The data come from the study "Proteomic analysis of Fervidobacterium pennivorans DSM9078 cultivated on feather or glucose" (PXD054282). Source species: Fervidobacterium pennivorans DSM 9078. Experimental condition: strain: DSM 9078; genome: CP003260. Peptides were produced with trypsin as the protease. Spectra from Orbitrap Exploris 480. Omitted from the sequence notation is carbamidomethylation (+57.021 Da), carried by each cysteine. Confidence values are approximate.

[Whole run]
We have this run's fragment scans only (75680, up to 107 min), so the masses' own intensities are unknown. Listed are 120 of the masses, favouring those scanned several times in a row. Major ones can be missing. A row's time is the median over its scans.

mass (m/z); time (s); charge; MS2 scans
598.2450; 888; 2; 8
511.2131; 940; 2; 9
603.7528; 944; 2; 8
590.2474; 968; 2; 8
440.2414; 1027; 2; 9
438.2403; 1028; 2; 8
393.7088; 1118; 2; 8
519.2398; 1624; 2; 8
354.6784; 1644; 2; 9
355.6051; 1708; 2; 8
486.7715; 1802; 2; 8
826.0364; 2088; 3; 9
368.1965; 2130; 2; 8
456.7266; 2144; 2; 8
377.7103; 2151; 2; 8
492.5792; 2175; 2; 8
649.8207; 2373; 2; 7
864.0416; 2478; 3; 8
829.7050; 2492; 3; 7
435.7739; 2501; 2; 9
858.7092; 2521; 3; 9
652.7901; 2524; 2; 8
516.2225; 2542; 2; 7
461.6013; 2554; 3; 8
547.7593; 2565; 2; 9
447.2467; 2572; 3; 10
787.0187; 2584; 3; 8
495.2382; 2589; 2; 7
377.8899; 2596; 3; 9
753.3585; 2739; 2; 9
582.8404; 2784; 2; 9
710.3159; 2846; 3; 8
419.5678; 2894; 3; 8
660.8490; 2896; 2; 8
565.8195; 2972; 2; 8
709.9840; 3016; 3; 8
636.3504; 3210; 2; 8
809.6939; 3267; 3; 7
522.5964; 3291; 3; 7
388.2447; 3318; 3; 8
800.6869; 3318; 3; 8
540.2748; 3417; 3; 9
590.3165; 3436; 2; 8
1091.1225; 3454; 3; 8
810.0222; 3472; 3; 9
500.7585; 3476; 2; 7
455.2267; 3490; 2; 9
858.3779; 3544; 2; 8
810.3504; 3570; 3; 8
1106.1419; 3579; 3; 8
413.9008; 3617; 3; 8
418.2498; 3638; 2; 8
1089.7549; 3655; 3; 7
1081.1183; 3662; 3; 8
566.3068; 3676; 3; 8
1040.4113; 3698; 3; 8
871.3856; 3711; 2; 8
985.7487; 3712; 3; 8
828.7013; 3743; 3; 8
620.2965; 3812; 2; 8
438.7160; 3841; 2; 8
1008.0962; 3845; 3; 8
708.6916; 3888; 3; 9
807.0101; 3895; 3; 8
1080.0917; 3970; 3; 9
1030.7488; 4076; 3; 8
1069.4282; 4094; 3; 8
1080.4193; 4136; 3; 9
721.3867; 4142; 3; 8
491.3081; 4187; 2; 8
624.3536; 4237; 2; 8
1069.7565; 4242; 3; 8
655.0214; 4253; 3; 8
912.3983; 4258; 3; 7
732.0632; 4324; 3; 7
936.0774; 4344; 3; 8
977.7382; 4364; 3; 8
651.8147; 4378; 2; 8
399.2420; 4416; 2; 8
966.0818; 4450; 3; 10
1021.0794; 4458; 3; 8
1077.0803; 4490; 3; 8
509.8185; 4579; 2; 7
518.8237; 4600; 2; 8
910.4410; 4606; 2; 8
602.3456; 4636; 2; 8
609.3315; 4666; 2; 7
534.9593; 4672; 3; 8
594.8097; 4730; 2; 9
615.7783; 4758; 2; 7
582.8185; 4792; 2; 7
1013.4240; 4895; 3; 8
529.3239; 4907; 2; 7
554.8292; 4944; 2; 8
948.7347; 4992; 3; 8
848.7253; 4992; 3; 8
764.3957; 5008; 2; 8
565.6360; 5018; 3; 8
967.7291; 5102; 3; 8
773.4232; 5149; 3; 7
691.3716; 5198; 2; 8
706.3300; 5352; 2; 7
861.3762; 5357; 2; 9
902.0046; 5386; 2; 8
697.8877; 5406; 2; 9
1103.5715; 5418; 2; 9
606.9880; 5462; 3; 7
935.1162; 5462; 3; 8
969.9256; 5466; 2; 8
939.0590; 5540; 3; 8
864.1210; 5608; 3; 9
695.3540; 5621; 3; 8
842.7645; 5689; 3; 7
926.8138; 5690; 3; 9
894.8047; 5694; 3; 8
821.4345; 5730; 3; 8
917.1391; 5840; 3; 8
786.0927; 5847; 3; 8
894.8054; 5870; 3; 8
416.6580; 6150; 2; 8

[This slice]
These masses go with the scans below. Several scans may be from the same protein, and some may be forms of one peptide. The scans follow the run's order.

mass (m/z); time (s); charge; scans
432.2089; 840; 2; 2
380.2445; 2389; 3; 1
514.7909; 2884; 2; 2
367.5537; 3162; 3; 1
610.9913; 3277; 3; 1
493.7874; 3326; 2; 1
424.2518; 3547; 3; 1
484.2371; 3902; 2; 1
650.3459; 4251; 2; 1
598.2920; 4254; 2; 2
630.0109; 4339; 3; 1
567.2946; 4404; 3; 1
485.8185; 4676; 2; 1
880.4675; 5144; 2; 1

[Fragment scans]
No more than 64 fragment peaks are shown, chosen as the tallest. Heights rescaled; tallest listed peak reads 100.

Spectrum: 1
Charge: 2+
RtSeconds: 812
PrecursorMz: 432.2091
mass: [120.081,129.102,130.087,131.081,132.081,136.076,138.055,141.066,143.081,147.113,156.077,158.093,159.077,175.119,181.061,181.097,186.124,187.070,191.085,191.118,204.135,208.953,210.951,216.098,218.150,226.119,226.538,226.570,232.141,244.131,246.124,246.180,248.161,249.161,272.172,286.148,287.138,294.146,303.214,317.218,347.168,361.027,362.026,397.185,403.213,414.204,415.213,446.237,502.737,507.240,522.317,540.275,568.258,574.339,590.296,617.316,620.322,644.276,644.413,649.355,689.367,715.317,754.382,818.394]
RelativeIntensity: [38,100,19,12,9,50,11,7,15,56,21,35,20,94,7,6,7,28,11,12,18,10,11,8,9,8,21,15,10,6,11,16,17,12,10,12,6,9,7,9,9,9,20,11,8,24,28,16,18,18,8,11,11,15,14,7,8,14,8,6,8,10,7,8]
Candidates:
1) ENLGSDTK	90%
Identified fragments: {"y1-H2O": 129.102, "y1": 147.113, "b4": 414.204, "y1-NH3": 130.087, "y5": 507.240, "y2": 248.161, "a2": 216.098, "y6": 620.322}

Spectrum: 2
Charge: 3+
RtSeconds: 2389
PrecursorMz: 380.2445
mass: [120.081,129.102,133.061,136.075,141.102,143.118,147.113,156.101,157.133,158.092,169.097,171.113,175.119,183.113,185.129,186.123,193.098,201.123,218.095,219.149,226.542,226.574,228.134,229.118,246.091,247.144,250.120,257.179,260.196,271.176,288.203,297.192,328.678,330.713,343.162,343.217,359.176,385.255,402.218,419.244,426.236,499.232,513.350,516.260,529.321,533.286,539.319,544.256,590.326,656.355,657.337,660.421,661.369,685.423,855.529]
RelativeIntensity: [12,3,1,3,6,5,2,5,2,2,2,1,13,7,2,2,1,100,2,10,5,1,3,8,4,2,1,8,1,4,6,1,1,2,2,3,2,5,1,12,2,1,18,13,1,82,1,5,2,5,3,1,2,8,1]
Candidates:
1) IAVGIPAKEIK	90%
Identified fragments: {"y6": 685.423, "y1-H2O": 129.102, "y6^2": 343.217, "a2": 157.133, "y1": 147.113, "b2": 185.129, "y8": 855.529, "y2": 260.196}

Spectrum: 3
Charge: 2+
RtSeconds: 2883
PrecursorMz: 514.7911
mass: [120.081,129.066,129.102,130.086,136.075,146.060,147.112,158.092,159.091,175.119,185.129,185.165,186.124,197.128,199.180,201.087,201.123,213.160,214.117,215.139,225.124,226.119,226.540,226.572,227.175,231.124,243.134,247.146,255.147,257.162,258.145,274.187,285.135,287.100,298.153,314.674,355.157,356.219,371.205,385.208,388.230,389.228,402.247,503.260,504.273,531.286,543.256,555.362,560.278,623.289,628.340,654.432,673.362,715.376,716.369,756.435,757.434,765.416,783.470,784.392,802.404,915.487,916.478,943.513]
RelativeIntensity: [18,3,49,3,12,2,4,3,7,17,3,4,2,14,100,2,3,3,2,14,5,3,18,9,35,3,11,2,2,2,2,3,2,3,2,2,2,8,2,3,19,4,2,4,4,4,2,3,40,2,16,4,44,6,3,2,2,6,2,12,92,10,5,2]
Candidates:
1) LIEIGDNVR	99%
Identified fragments: {"a2": 199.180, "y7": 802.404, "y6": 673.362, "y5": 560.278, "b2": 227.175, "y3": 388.230, "y1": 175.119, "int. IE-CO": 215.139, "y7-H2O": 784.392, "int. IE": 243.134, "y8": 915.487, "b3": 356.219, "int. IE-H2O": 225.124, "y4": 503.260, "y2": 274.187, "y1-NH3": 158.092, "int. GDN": 287.100, "y2-NH3": 257.162, "y3-NH3": 371.205, "int. NV-CO": 186.124, "y5-NH3": 543.256, "int. NV": 214.117}

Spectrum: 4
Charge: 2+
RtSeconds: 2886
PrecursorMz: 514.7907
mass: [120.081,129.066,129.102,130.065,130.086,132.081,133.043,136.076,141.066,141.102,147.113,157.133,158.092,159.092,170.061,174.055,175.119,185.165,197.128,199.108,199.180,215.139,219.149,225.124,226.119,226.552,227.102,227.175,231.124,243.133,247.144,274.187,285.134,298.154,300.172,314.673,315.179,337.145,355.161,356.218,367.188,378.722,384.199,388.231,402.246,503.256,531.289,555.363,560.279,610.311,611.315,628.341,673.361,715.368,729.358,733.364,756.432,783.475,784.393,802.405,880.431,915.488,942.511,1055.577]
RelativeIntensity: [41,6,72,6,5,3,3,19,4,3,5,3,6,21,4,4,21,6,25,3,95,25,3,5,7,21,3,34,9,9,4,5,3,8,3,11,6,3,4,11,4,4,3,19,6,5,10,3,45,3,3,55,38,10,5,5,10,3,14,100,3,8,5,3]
Same precursor as scan 3 and at about the same time. Shared peaks include that scan's y1, y2, y3, y4, y5, y6, y7 and y8.
Candidates:
1) LIEIGDNVR	99%
Identified fragments: {"y7": 802.405, "a2": 199.180, "y5": 560.279, "y6": 673.361, "b2": 227.175, "int. IE-CO": 215.139, "y1": 175.119, "y3": 388.231, "y7-H2O": 784.393, "b3": 356.218, "int. IE": 243.133, "y8": 915.488, "y1-NH3": 158.092, "int. IE-H2O": 225.124, "y4": 503.256, "y2": 274.187}

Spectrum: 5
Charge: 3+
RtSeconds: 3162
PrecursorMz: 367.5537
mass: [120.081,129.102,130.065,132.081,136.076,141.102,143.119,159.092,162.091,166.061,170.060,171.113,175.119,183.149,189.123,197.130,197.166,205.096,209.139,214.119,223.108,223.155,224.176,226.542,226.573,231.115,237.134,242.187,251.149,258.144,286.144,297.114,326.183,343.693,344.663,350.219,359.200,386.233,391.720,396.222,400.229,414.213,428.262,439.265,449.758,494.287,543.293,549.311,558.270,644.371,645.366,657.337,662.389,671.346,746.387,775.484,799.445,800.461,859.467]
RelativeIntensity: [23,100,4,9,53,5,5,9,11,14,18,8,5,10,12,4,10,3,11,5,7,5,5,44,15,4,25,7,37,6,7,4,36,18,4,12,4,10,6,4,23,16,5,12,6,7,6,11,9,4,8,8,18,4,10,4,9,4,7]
Candidates:
1) IKLGSYIHVA	99%
Identified fragments: {"Imm-Y": 136.076, "y3": 326.183, "b6": 662.389, "int. YIH": 414.213, "y4": 439.265, "int. IHV": 350.219, "y2": 189.123, "y7": 746.387, "b6-NH3": 645.366, "y2-H2O": 171.113, "y9^2": 494.287, "b2": 242.187, "y8": 859.467, "int. LGS": 258.144, "b2-H2O": 224.176, "b6-H2O": 644.371, "y6-H2O": 671.346, "b7": 775.484}

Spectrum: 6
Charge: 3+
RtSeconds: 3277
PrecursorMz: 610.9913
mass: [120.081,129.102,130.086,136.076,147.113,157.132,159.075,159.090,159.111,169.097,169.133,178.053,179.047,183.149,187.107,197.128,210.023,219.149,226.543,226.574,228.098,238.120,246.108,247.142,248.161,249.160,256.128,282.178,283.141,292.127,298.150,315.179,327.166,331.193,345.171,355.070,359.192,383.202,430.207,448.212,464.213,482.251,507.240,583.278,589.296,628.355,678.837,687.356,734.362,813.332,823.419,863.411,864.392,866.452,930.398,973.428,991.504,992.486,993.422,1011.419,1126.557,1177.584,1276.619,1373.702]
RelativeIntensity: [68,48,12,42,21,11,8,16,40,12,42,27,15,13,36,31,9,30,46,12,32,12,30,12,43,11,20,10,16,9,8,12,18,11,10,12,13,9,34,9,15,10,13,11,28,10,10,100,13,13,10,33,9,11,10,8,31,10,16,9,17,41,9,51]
Relative to scan 1, this peptide measures about 967.55 Da heavier. Shared peaks include that scan's y1, y2 and y5.
Candidates:
1) VSSAIPVWKENLGSDTK	99%
Identified fragments: {"y12^2": 687.356, "y12": 1373.702, "y1-H2O": 129.102, "y2": 248.161, "int. PV-CO": 169.133, "y10": 1177.584, "a2": 159.111, "b2": 187.107, "y8": 863.411, "int. SSA-H2O": 228.098, "int. PV": 197.128, "y9": 991.504, "int. SSA": 246.108, "y10^2": 589.296, "y1": 147.113, "b3-H2O": 256.128, "b4-H2O": 327.166, "Imm-W": 159.090, "y7": 734.362, "y5": 507.240, "int. SSAI": 359.192, "b2-H2O": 169.097, "y1-NH3": 130.086, "int. WK": 315.179, "y16^2": 866.452, "y12-NH3^2": 678.837, "int. SA": 159.075}

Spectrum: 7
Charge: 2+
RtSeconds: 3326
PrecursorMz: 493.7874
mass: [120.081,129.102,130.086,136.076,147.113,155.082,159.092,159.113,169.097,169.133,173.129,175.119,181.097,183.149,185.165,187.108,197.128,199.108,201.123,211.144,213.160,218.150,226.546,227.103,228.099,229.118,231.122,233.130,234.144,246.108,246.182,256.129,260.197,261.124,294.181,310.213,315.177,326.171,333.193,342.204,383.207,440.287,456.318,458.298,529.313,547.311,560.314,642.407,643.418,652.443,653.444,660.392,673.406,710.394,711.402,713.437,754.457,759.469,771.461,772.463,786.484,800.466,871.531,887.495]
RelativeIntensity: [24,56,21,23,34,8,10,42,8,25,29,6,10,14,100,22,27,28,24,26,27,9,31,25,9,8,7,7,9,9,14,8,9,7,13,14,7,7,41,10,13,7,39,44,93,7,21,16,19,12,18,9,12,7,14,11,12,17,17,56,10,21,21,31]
Relative to scan 6, this peptide measures about 844.39 Da lighter. Shared peaks include scan 6's b2 and y1. Moved by the same mass: that scan's y10 to 333.193 (y2 here), y12 to 529.313 (y4 here).
Candidates:
1) VSSAIPVWK	99%
Identified fragments: {"y4": 529.313, "y1-H2O": 129.102, "a2": 159.113, "y2": 333.193, "y1": 147.113, "y8": 887.495, "b2": 187.108, "y7": 800.466, "y1-NH3": 130.086, "y5": 642.407, "int. IPV": 310.213, "int. PVW": 383.207, "y6": 713.437, "Imm-W": 159.092, "int. SSA": 246.108, "int. SSA-H2O": 228.099, "b2-H2O": 169.097, "b3-H2O": 256.129}

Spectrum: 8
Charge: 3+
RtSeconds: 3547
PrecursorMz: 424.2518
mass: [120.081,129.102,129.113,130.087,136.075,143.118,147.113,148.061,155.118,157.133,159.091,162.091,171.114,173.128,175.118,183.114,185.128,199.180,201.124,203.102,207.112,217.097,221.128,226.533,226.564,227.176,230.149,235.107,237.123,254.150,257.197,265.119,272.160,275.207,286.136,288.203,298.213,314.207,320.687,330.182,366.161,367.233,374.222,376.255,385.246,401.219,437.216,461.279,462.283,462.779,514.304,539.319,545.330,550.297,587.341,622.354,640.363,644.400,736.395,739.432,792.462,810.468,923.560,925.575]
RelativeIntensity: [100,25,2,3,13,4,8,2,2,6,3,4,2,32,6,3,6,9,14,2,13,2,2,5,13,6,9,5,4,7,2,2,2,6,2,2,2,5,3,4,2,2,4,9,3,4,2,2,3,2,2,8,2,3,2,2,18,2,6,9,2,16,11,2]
Candidates:
1) FSILAVTYTKK	99%
Identified fragments: {"Imm-F": 120.081, "int. SI-CO": 173.128, "y1-H2O": 129.102, "y5": 640.363, "y7": 810.468, "int. SI": 201.124, "Imm-Y": 136.075, "a2": 207.112, "y8": 923.560, "int. IL-CO": 199.180, "y3": 376.255, "y6": 739.432, "int. TK": 230.149, "y4": 539.319, "y1": 147.113, "int. AVT-H2O": 254.150, "int. IL": 227.176, "y2": 275.207, "int. LA": 185.128, "int. LA-CO": 157.133, "int. SIL": 314.207, "b2": 235.107, "b3-H2O": 330.182, "int. TY-CO": 237.123, "int. AV-CO": 143.118, "y8^2": 462.283, "y1-NH3": 130.087, "y5^2": 320.687, "int. SI-H2O": 183.114, "int. SILA": 385.246, "int. TY": 265.119, "b2-H2O": 217.097, "b4": 461.279, "y7-H2O": 792.462, "b5-H2O": 514.304, "y5-H2O": 622.354, "int. ILA": 298.213, "int. AVT": 272.160, "y2-H2O": 257.197, "int. AV": 171.114}

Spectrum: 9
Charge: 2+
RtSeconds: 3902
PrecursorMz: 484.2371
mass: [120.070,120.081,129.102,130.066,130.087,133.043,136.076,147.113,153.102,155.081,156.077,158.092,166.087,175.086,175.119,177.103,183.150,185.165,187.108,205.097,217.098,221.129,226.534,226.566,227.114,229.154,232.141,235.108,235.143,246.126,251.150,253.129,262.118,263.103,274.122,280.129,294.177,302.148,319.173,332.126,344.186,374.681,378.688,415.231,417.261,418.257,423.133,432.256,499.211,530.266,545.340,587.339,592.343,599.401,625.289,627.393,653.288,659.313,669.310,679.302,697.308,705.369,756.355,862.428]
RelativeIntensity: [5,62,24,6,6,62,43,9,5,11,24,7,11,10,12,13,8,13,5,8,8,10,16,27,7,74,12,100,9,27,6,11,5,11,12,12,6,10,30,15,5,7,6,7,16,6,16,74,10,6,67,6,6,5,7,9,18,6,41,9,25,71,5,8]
Candidates:
1) DFCILSGR	99%
Identified fragments: {"a2": 235.108, "y4": 432.256, "y6": 705.369, "y5": 545.340, "Imm-C(cam)": 133.043, "Imm-F": 120.081, "y3": 319.173, "int. CI-CO": 246.126, "b3": 423.133, "y1": 175.119, "int. CI": 274.122, "y2": 232.141, "b2": 263.103, "y3-NH3": 302.148, "y4-NH3": 415.231, "y1-NH3": 158.092, "y6-H2O^2": 344.186}

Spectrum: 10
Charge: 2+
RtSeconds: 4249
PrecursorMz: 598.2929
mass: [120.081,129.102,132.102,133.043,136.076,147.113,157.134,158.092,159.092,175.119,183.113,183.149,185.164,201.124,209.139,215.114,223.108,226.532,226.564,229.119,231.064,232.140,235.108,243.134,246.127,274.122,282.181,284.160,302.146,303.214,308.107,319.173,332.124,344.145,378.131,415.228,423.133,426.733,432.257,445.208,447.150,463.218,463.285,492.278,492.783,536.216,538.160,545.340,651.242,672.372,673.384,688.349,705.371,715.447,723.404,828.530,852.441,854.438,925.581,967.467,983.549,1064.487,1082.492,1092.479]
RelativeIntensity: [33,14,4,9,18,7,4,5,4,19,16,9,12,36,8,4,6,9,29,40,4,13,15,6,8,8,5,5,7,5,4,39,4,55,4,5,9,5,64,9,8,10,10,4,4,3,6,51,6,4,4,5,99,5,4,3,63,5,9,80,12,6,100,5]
Relative to scan 9, this peptide measures about 228.11 Da heavier. Recurring here: that scan's y1, y2, y3, y4, y5 and y6. Moved by the same mass: scan 9's b3 to 651.242 (b5 here).
Candidates:
1) IDDFCILSGR	99%
Identified fragments: {"y9": 1082.492, "y6": 705.371, "y8": 967.467, "y4": 432.257, "y7": 852.441, "b3": 344.145, "y5": 545.340, "b2": 229.119, "y3": 319.173, "a2": 201.124, "Imm-F": 120.081, "y1": 175.119, "y2": 232.140, "Imm-C(cam)": 133.043, "int. DFC": 423.133, "int. CI-CO": 246.127, "int. CI": 274.122, "y3-NH3": 302.146, "y9-H2O": 1064.487, "b5": 651.242, "int. DDFC": 538.160, "y6-NH3": 688.349, "y4-NH3": 415.228, "y1-NH3": 158.092, "int. FC": 308.107, "int. DDF": 378.131, "y2-NH3": 215.114, "int. DD": 231.064, "int. DFCI": 536.216}

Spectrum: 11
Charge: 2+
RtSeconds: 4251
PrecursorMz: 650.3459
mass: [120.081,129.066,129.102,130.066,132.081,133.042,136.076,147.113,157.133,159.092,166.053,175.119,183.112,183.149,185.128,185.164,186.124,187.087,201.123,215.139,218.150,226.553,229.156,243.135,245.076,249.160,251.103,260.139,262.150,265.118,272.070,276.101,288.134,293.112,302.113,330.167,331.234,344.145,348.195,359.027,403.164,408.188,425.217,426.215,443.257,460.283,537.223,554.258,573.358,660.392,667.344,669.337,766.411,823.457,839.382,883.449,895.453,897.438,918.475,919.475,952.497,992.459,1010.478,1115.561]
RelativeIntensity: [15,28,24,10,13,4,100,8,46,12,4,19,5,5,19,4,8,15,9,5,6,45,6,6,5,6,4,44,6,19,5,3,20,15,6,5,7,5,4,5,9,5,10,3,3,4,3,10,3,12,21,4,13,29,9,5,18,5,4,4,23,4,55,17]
Candidates:
1) ALYEYSLELAK	99%
Identified fragments: {"Imm-Y": 136.076, "a2": 157.133, "y7": 823.457, "y1-H2O": 129.102, "y8": 952.497, "b2": 185.128, "y9": 1115.561, "y6": 660.392, "y2-NH3": 201.123, "y1": 147.113, "y3": 331.234, "y2": 218.150, "int. SLE": 330.167, "b3": 348.195, "y5": 573.358}
Likely also present: TWDEVLEYSR, 2+, precursor 649.31. Ions: y1 175.119, y2 262.150, b2 288.134, b3 403.164, y3 425.217, y4 554.258, y5 667.344, y6 766.411, y7 895.453, y8 1010.478

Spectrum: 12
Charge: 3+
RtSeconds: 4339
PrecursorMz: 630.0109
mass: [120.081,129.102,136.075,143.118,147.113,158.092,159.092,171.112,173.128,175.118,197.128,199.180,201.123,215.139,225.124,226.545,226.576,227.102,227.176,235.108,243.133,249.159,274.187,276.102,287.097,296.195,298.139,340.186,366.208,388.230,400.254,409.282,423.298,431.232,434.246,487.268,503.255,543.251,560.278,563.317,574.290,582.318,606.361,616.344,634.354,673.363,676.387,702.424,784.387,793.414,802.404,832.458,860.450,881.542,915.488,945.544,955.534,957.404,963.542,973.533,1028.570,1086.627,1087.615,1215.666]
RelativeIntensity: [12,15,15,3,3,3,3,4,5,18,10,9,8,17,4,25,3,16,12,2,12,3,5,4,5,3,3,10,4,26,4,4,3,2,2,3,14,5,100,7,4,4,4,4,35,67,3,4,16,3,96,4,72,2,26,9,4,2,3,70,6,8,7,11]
Compared with scan 3, the neutral mass is about 859.44 Da heavier. The peaks in common include that scan's y1, y2, y3, y4, y5, y6, y7 and y8. Shifted by that mass: scan 3's b2 to 1086.627 (b10 here), b3 to 1215.666 (b11 here).
Candidates:
1) KASIYAPELIEIGDNVR	99%
Identified fragments: {"y5": 560.278, "y7": 802.404, "b8": 860.450, "b9": 973.533, "y6": 673.363, "b6": 634.354, "y3": 388.230, "y8": 915.488, "y1": 175.118, "int. EL-CO": 215.139, "int. PE": 227.102, "y7-H2O": 784.387, "Imm-Y": 136.075, "y4": 503.255, "int. EL": 243.133, "int. LI": 227.176, "b11": 1215.666, "int. PEL": 340.186, "int. LI-CO": 199.180, "a9": 945.544, "b10": 1086.627, "int. SI": 201.123, "b5": 563.317, "y9": 1028.570, "y2": 274.187, "int. GDN": 287.097, "y5-NH3": 543.251, "int. SI-CO": 173.128, "int. IG": 171.112, "a6": 606.361, "b4": 400.254, "b6-H2O": 616.344, "a8": 832.458, "b7^2": 366.208, "int. EL-H2O": 225.124, "y1-NH3": 158.092, "int. IG-CO": 143.118, "int. APE": 298.139, "b9^2": 487.268, "int. YA": 235.108}

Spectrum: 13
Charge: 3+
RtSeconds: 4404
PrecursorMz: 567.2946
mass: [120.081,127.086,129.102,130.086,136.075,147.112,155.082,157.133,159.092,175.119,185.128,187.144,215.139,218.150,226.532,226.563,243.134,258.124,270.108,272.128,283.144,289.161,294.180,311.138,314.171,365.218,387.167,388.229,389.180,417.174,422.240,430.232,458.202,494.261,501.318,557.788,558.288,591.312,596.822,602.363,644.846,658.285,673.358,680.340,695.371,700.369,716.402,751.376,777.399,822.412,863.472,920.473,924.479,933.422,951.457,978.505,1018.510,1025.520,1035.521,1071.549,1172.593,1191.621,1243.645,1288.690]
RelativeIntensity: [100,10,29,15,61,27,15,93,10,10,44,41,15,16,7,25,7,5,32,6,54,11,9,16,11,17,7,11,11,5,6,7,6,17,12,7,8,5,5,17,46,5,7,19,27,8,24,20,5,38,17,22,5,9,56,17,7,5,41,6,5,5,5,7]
Candidates:
1) FYTPEELREIGFAK	99%
Identified fragments: {"Imm-F": 120.081, "Imm-Y": 136.075, "a2": 283.144, "y11^2": 644.846, "y1-H2O": 129.102, "y12^2": 695.371, "y1": 147.112, "y3": 365.218, "y2": 218.150, "b2": 311.138, "y1-NH3": 130.086, "y11^3": 430.232, "y11": 1288.690, "b8-H2O": 1018.510, "y4": 422.240}

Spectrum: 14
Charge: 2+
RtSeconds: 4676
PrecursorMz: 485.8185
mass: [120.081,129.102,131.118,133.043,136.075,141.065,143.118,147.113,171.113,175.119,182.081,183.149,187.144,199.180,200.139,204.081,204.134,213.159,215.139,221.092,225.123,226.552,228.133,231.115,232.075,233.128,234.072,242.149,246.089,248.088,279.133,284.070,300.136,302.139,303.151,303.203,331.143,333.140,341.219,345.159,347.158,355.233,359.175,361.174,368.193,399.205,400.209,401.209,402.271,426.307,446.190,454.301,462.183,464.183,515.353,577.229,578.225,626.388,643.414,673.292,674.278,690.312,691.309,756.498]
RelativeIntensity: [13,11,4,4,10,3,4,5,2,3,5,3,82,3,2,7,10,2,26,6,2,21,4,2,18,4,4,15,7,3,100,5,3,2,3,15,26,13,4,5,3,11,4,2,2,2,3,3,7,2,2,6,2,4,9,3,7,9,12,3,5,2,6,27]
Candidates:
1) TLLQLVVGK	99%
Identified fragments: {"a2": 187.144, "y7": 756.498, "b2": 215.139, "y3": 303.203, "y6": 643.414, "int. LLQ": 355.233, "y1-H2O": 129.102, "y2": 204.134, "y5": 515.353, "y6-NH3": 626.388, "y4": 402.271, "int. LQLV": 454.301, "y1": 147.113, "int. QLV": 341.219}

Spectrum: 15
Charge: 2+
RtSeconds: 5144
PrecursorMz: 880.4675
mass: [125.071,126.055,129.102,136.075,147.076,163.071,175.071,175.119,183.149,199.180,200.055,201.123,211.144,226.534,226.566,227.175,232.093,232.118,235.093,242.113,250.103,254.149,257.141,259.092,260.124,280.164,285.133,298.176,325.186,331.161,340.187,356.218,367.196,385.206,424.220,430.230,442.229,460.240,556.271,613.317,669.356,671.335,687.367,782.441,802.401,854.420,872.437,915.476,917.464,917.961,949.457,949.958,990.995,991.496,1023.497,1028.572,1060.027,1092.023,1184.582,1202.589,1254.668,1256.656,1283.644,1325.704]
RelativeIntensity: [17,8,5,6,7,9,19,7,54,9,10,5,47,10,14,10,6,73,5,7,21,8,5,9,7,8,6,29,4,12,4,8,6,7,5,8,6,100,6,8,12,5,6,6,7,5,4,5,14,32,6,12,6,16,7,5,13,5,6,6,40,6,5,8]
Relative to scan 12, this peptide measures about 128.09 Da lighter. Shared peaks include that scan's y1, y7 and y9.
Candidates:
1) ASIYAPELIEIGDNVR	90%
Identified fragments: {"y11": 1254.668, "b3-H2O": 254.149, "y12": 1325.704, "y7": 802.401, "y1": 175.119, "Imm-Y": 136.075, "y9": 1028.572}

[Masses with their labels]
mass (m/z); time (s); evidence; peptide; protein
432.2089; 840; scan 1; ENLGSDTK; Uncharacterized protein (H9UDD1)
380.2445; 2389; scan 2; IAVGIPAKEIK; Chloramphenicol acetyltransferase (H9UCG6)
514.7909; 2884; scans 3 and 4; LIEIGDNVR; Chloramphenicol acetyltransferase (H9UCG6)
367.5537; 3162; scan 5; IKLGSYIHVA; Chloramphenicol acetyltransferase (H9UCG6)
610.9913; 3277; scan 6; VSSAIPVWKENLGSDTK; Uncharacterized protein (H9UDD1)
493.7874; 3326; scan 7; VSSAIPVWK; Uncharacterized protein (H9UDD1)
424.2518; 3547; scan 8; FSILAVTYTKK; Uncharacterized protein (H9UDD1)
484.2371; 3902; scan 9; DFCILSGR; Chloramphenicol acetyltransferase (H9UCG6)
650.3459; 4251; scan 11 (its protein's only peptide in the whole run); ALYEYSLELAK; DUF4127 family protein (H9UC86) (rests on one peptide)
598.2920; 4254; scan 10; IDDFCILSGR; Chloramphenicol acetyltransferase (H9UCG6)
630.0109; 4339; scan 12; KASIYAPELIEIGDNVR; Chloramphenicol acetyltransferase (H9UCG6)
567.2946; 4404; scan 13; FYTPEELREIGFAK; Chloramphenicol acetyltransferase (H9UCG6)
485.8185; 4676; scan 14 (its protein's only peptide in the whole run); TLLQLVVGK; 4-diphosphocytidyl-2-methyl-D-erythritol synthase (H9UB42) (rests on one peptide)
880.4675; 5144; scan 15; ASIYAPELIEIGDNVR; Chloramphenicol acetyltransferase (H9UCG6)

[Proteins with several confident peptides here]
- Scans 1, 6, 7 and 8: 4 peptides of Uncharacterized protein (Ferpe_1455, H9UDD1). These scans cover residues 104-120 and 241-251 of its 251 residues.
- Scans 2, 3, 4, 5, 9, 10, 12, 13 and 15: 8 peptides of Chloramphenicol acetyltransferase (Ferpe_1105, H9UCG6). These scans cover residues 7-20, 30-66 and 162-172 of its 192 residues.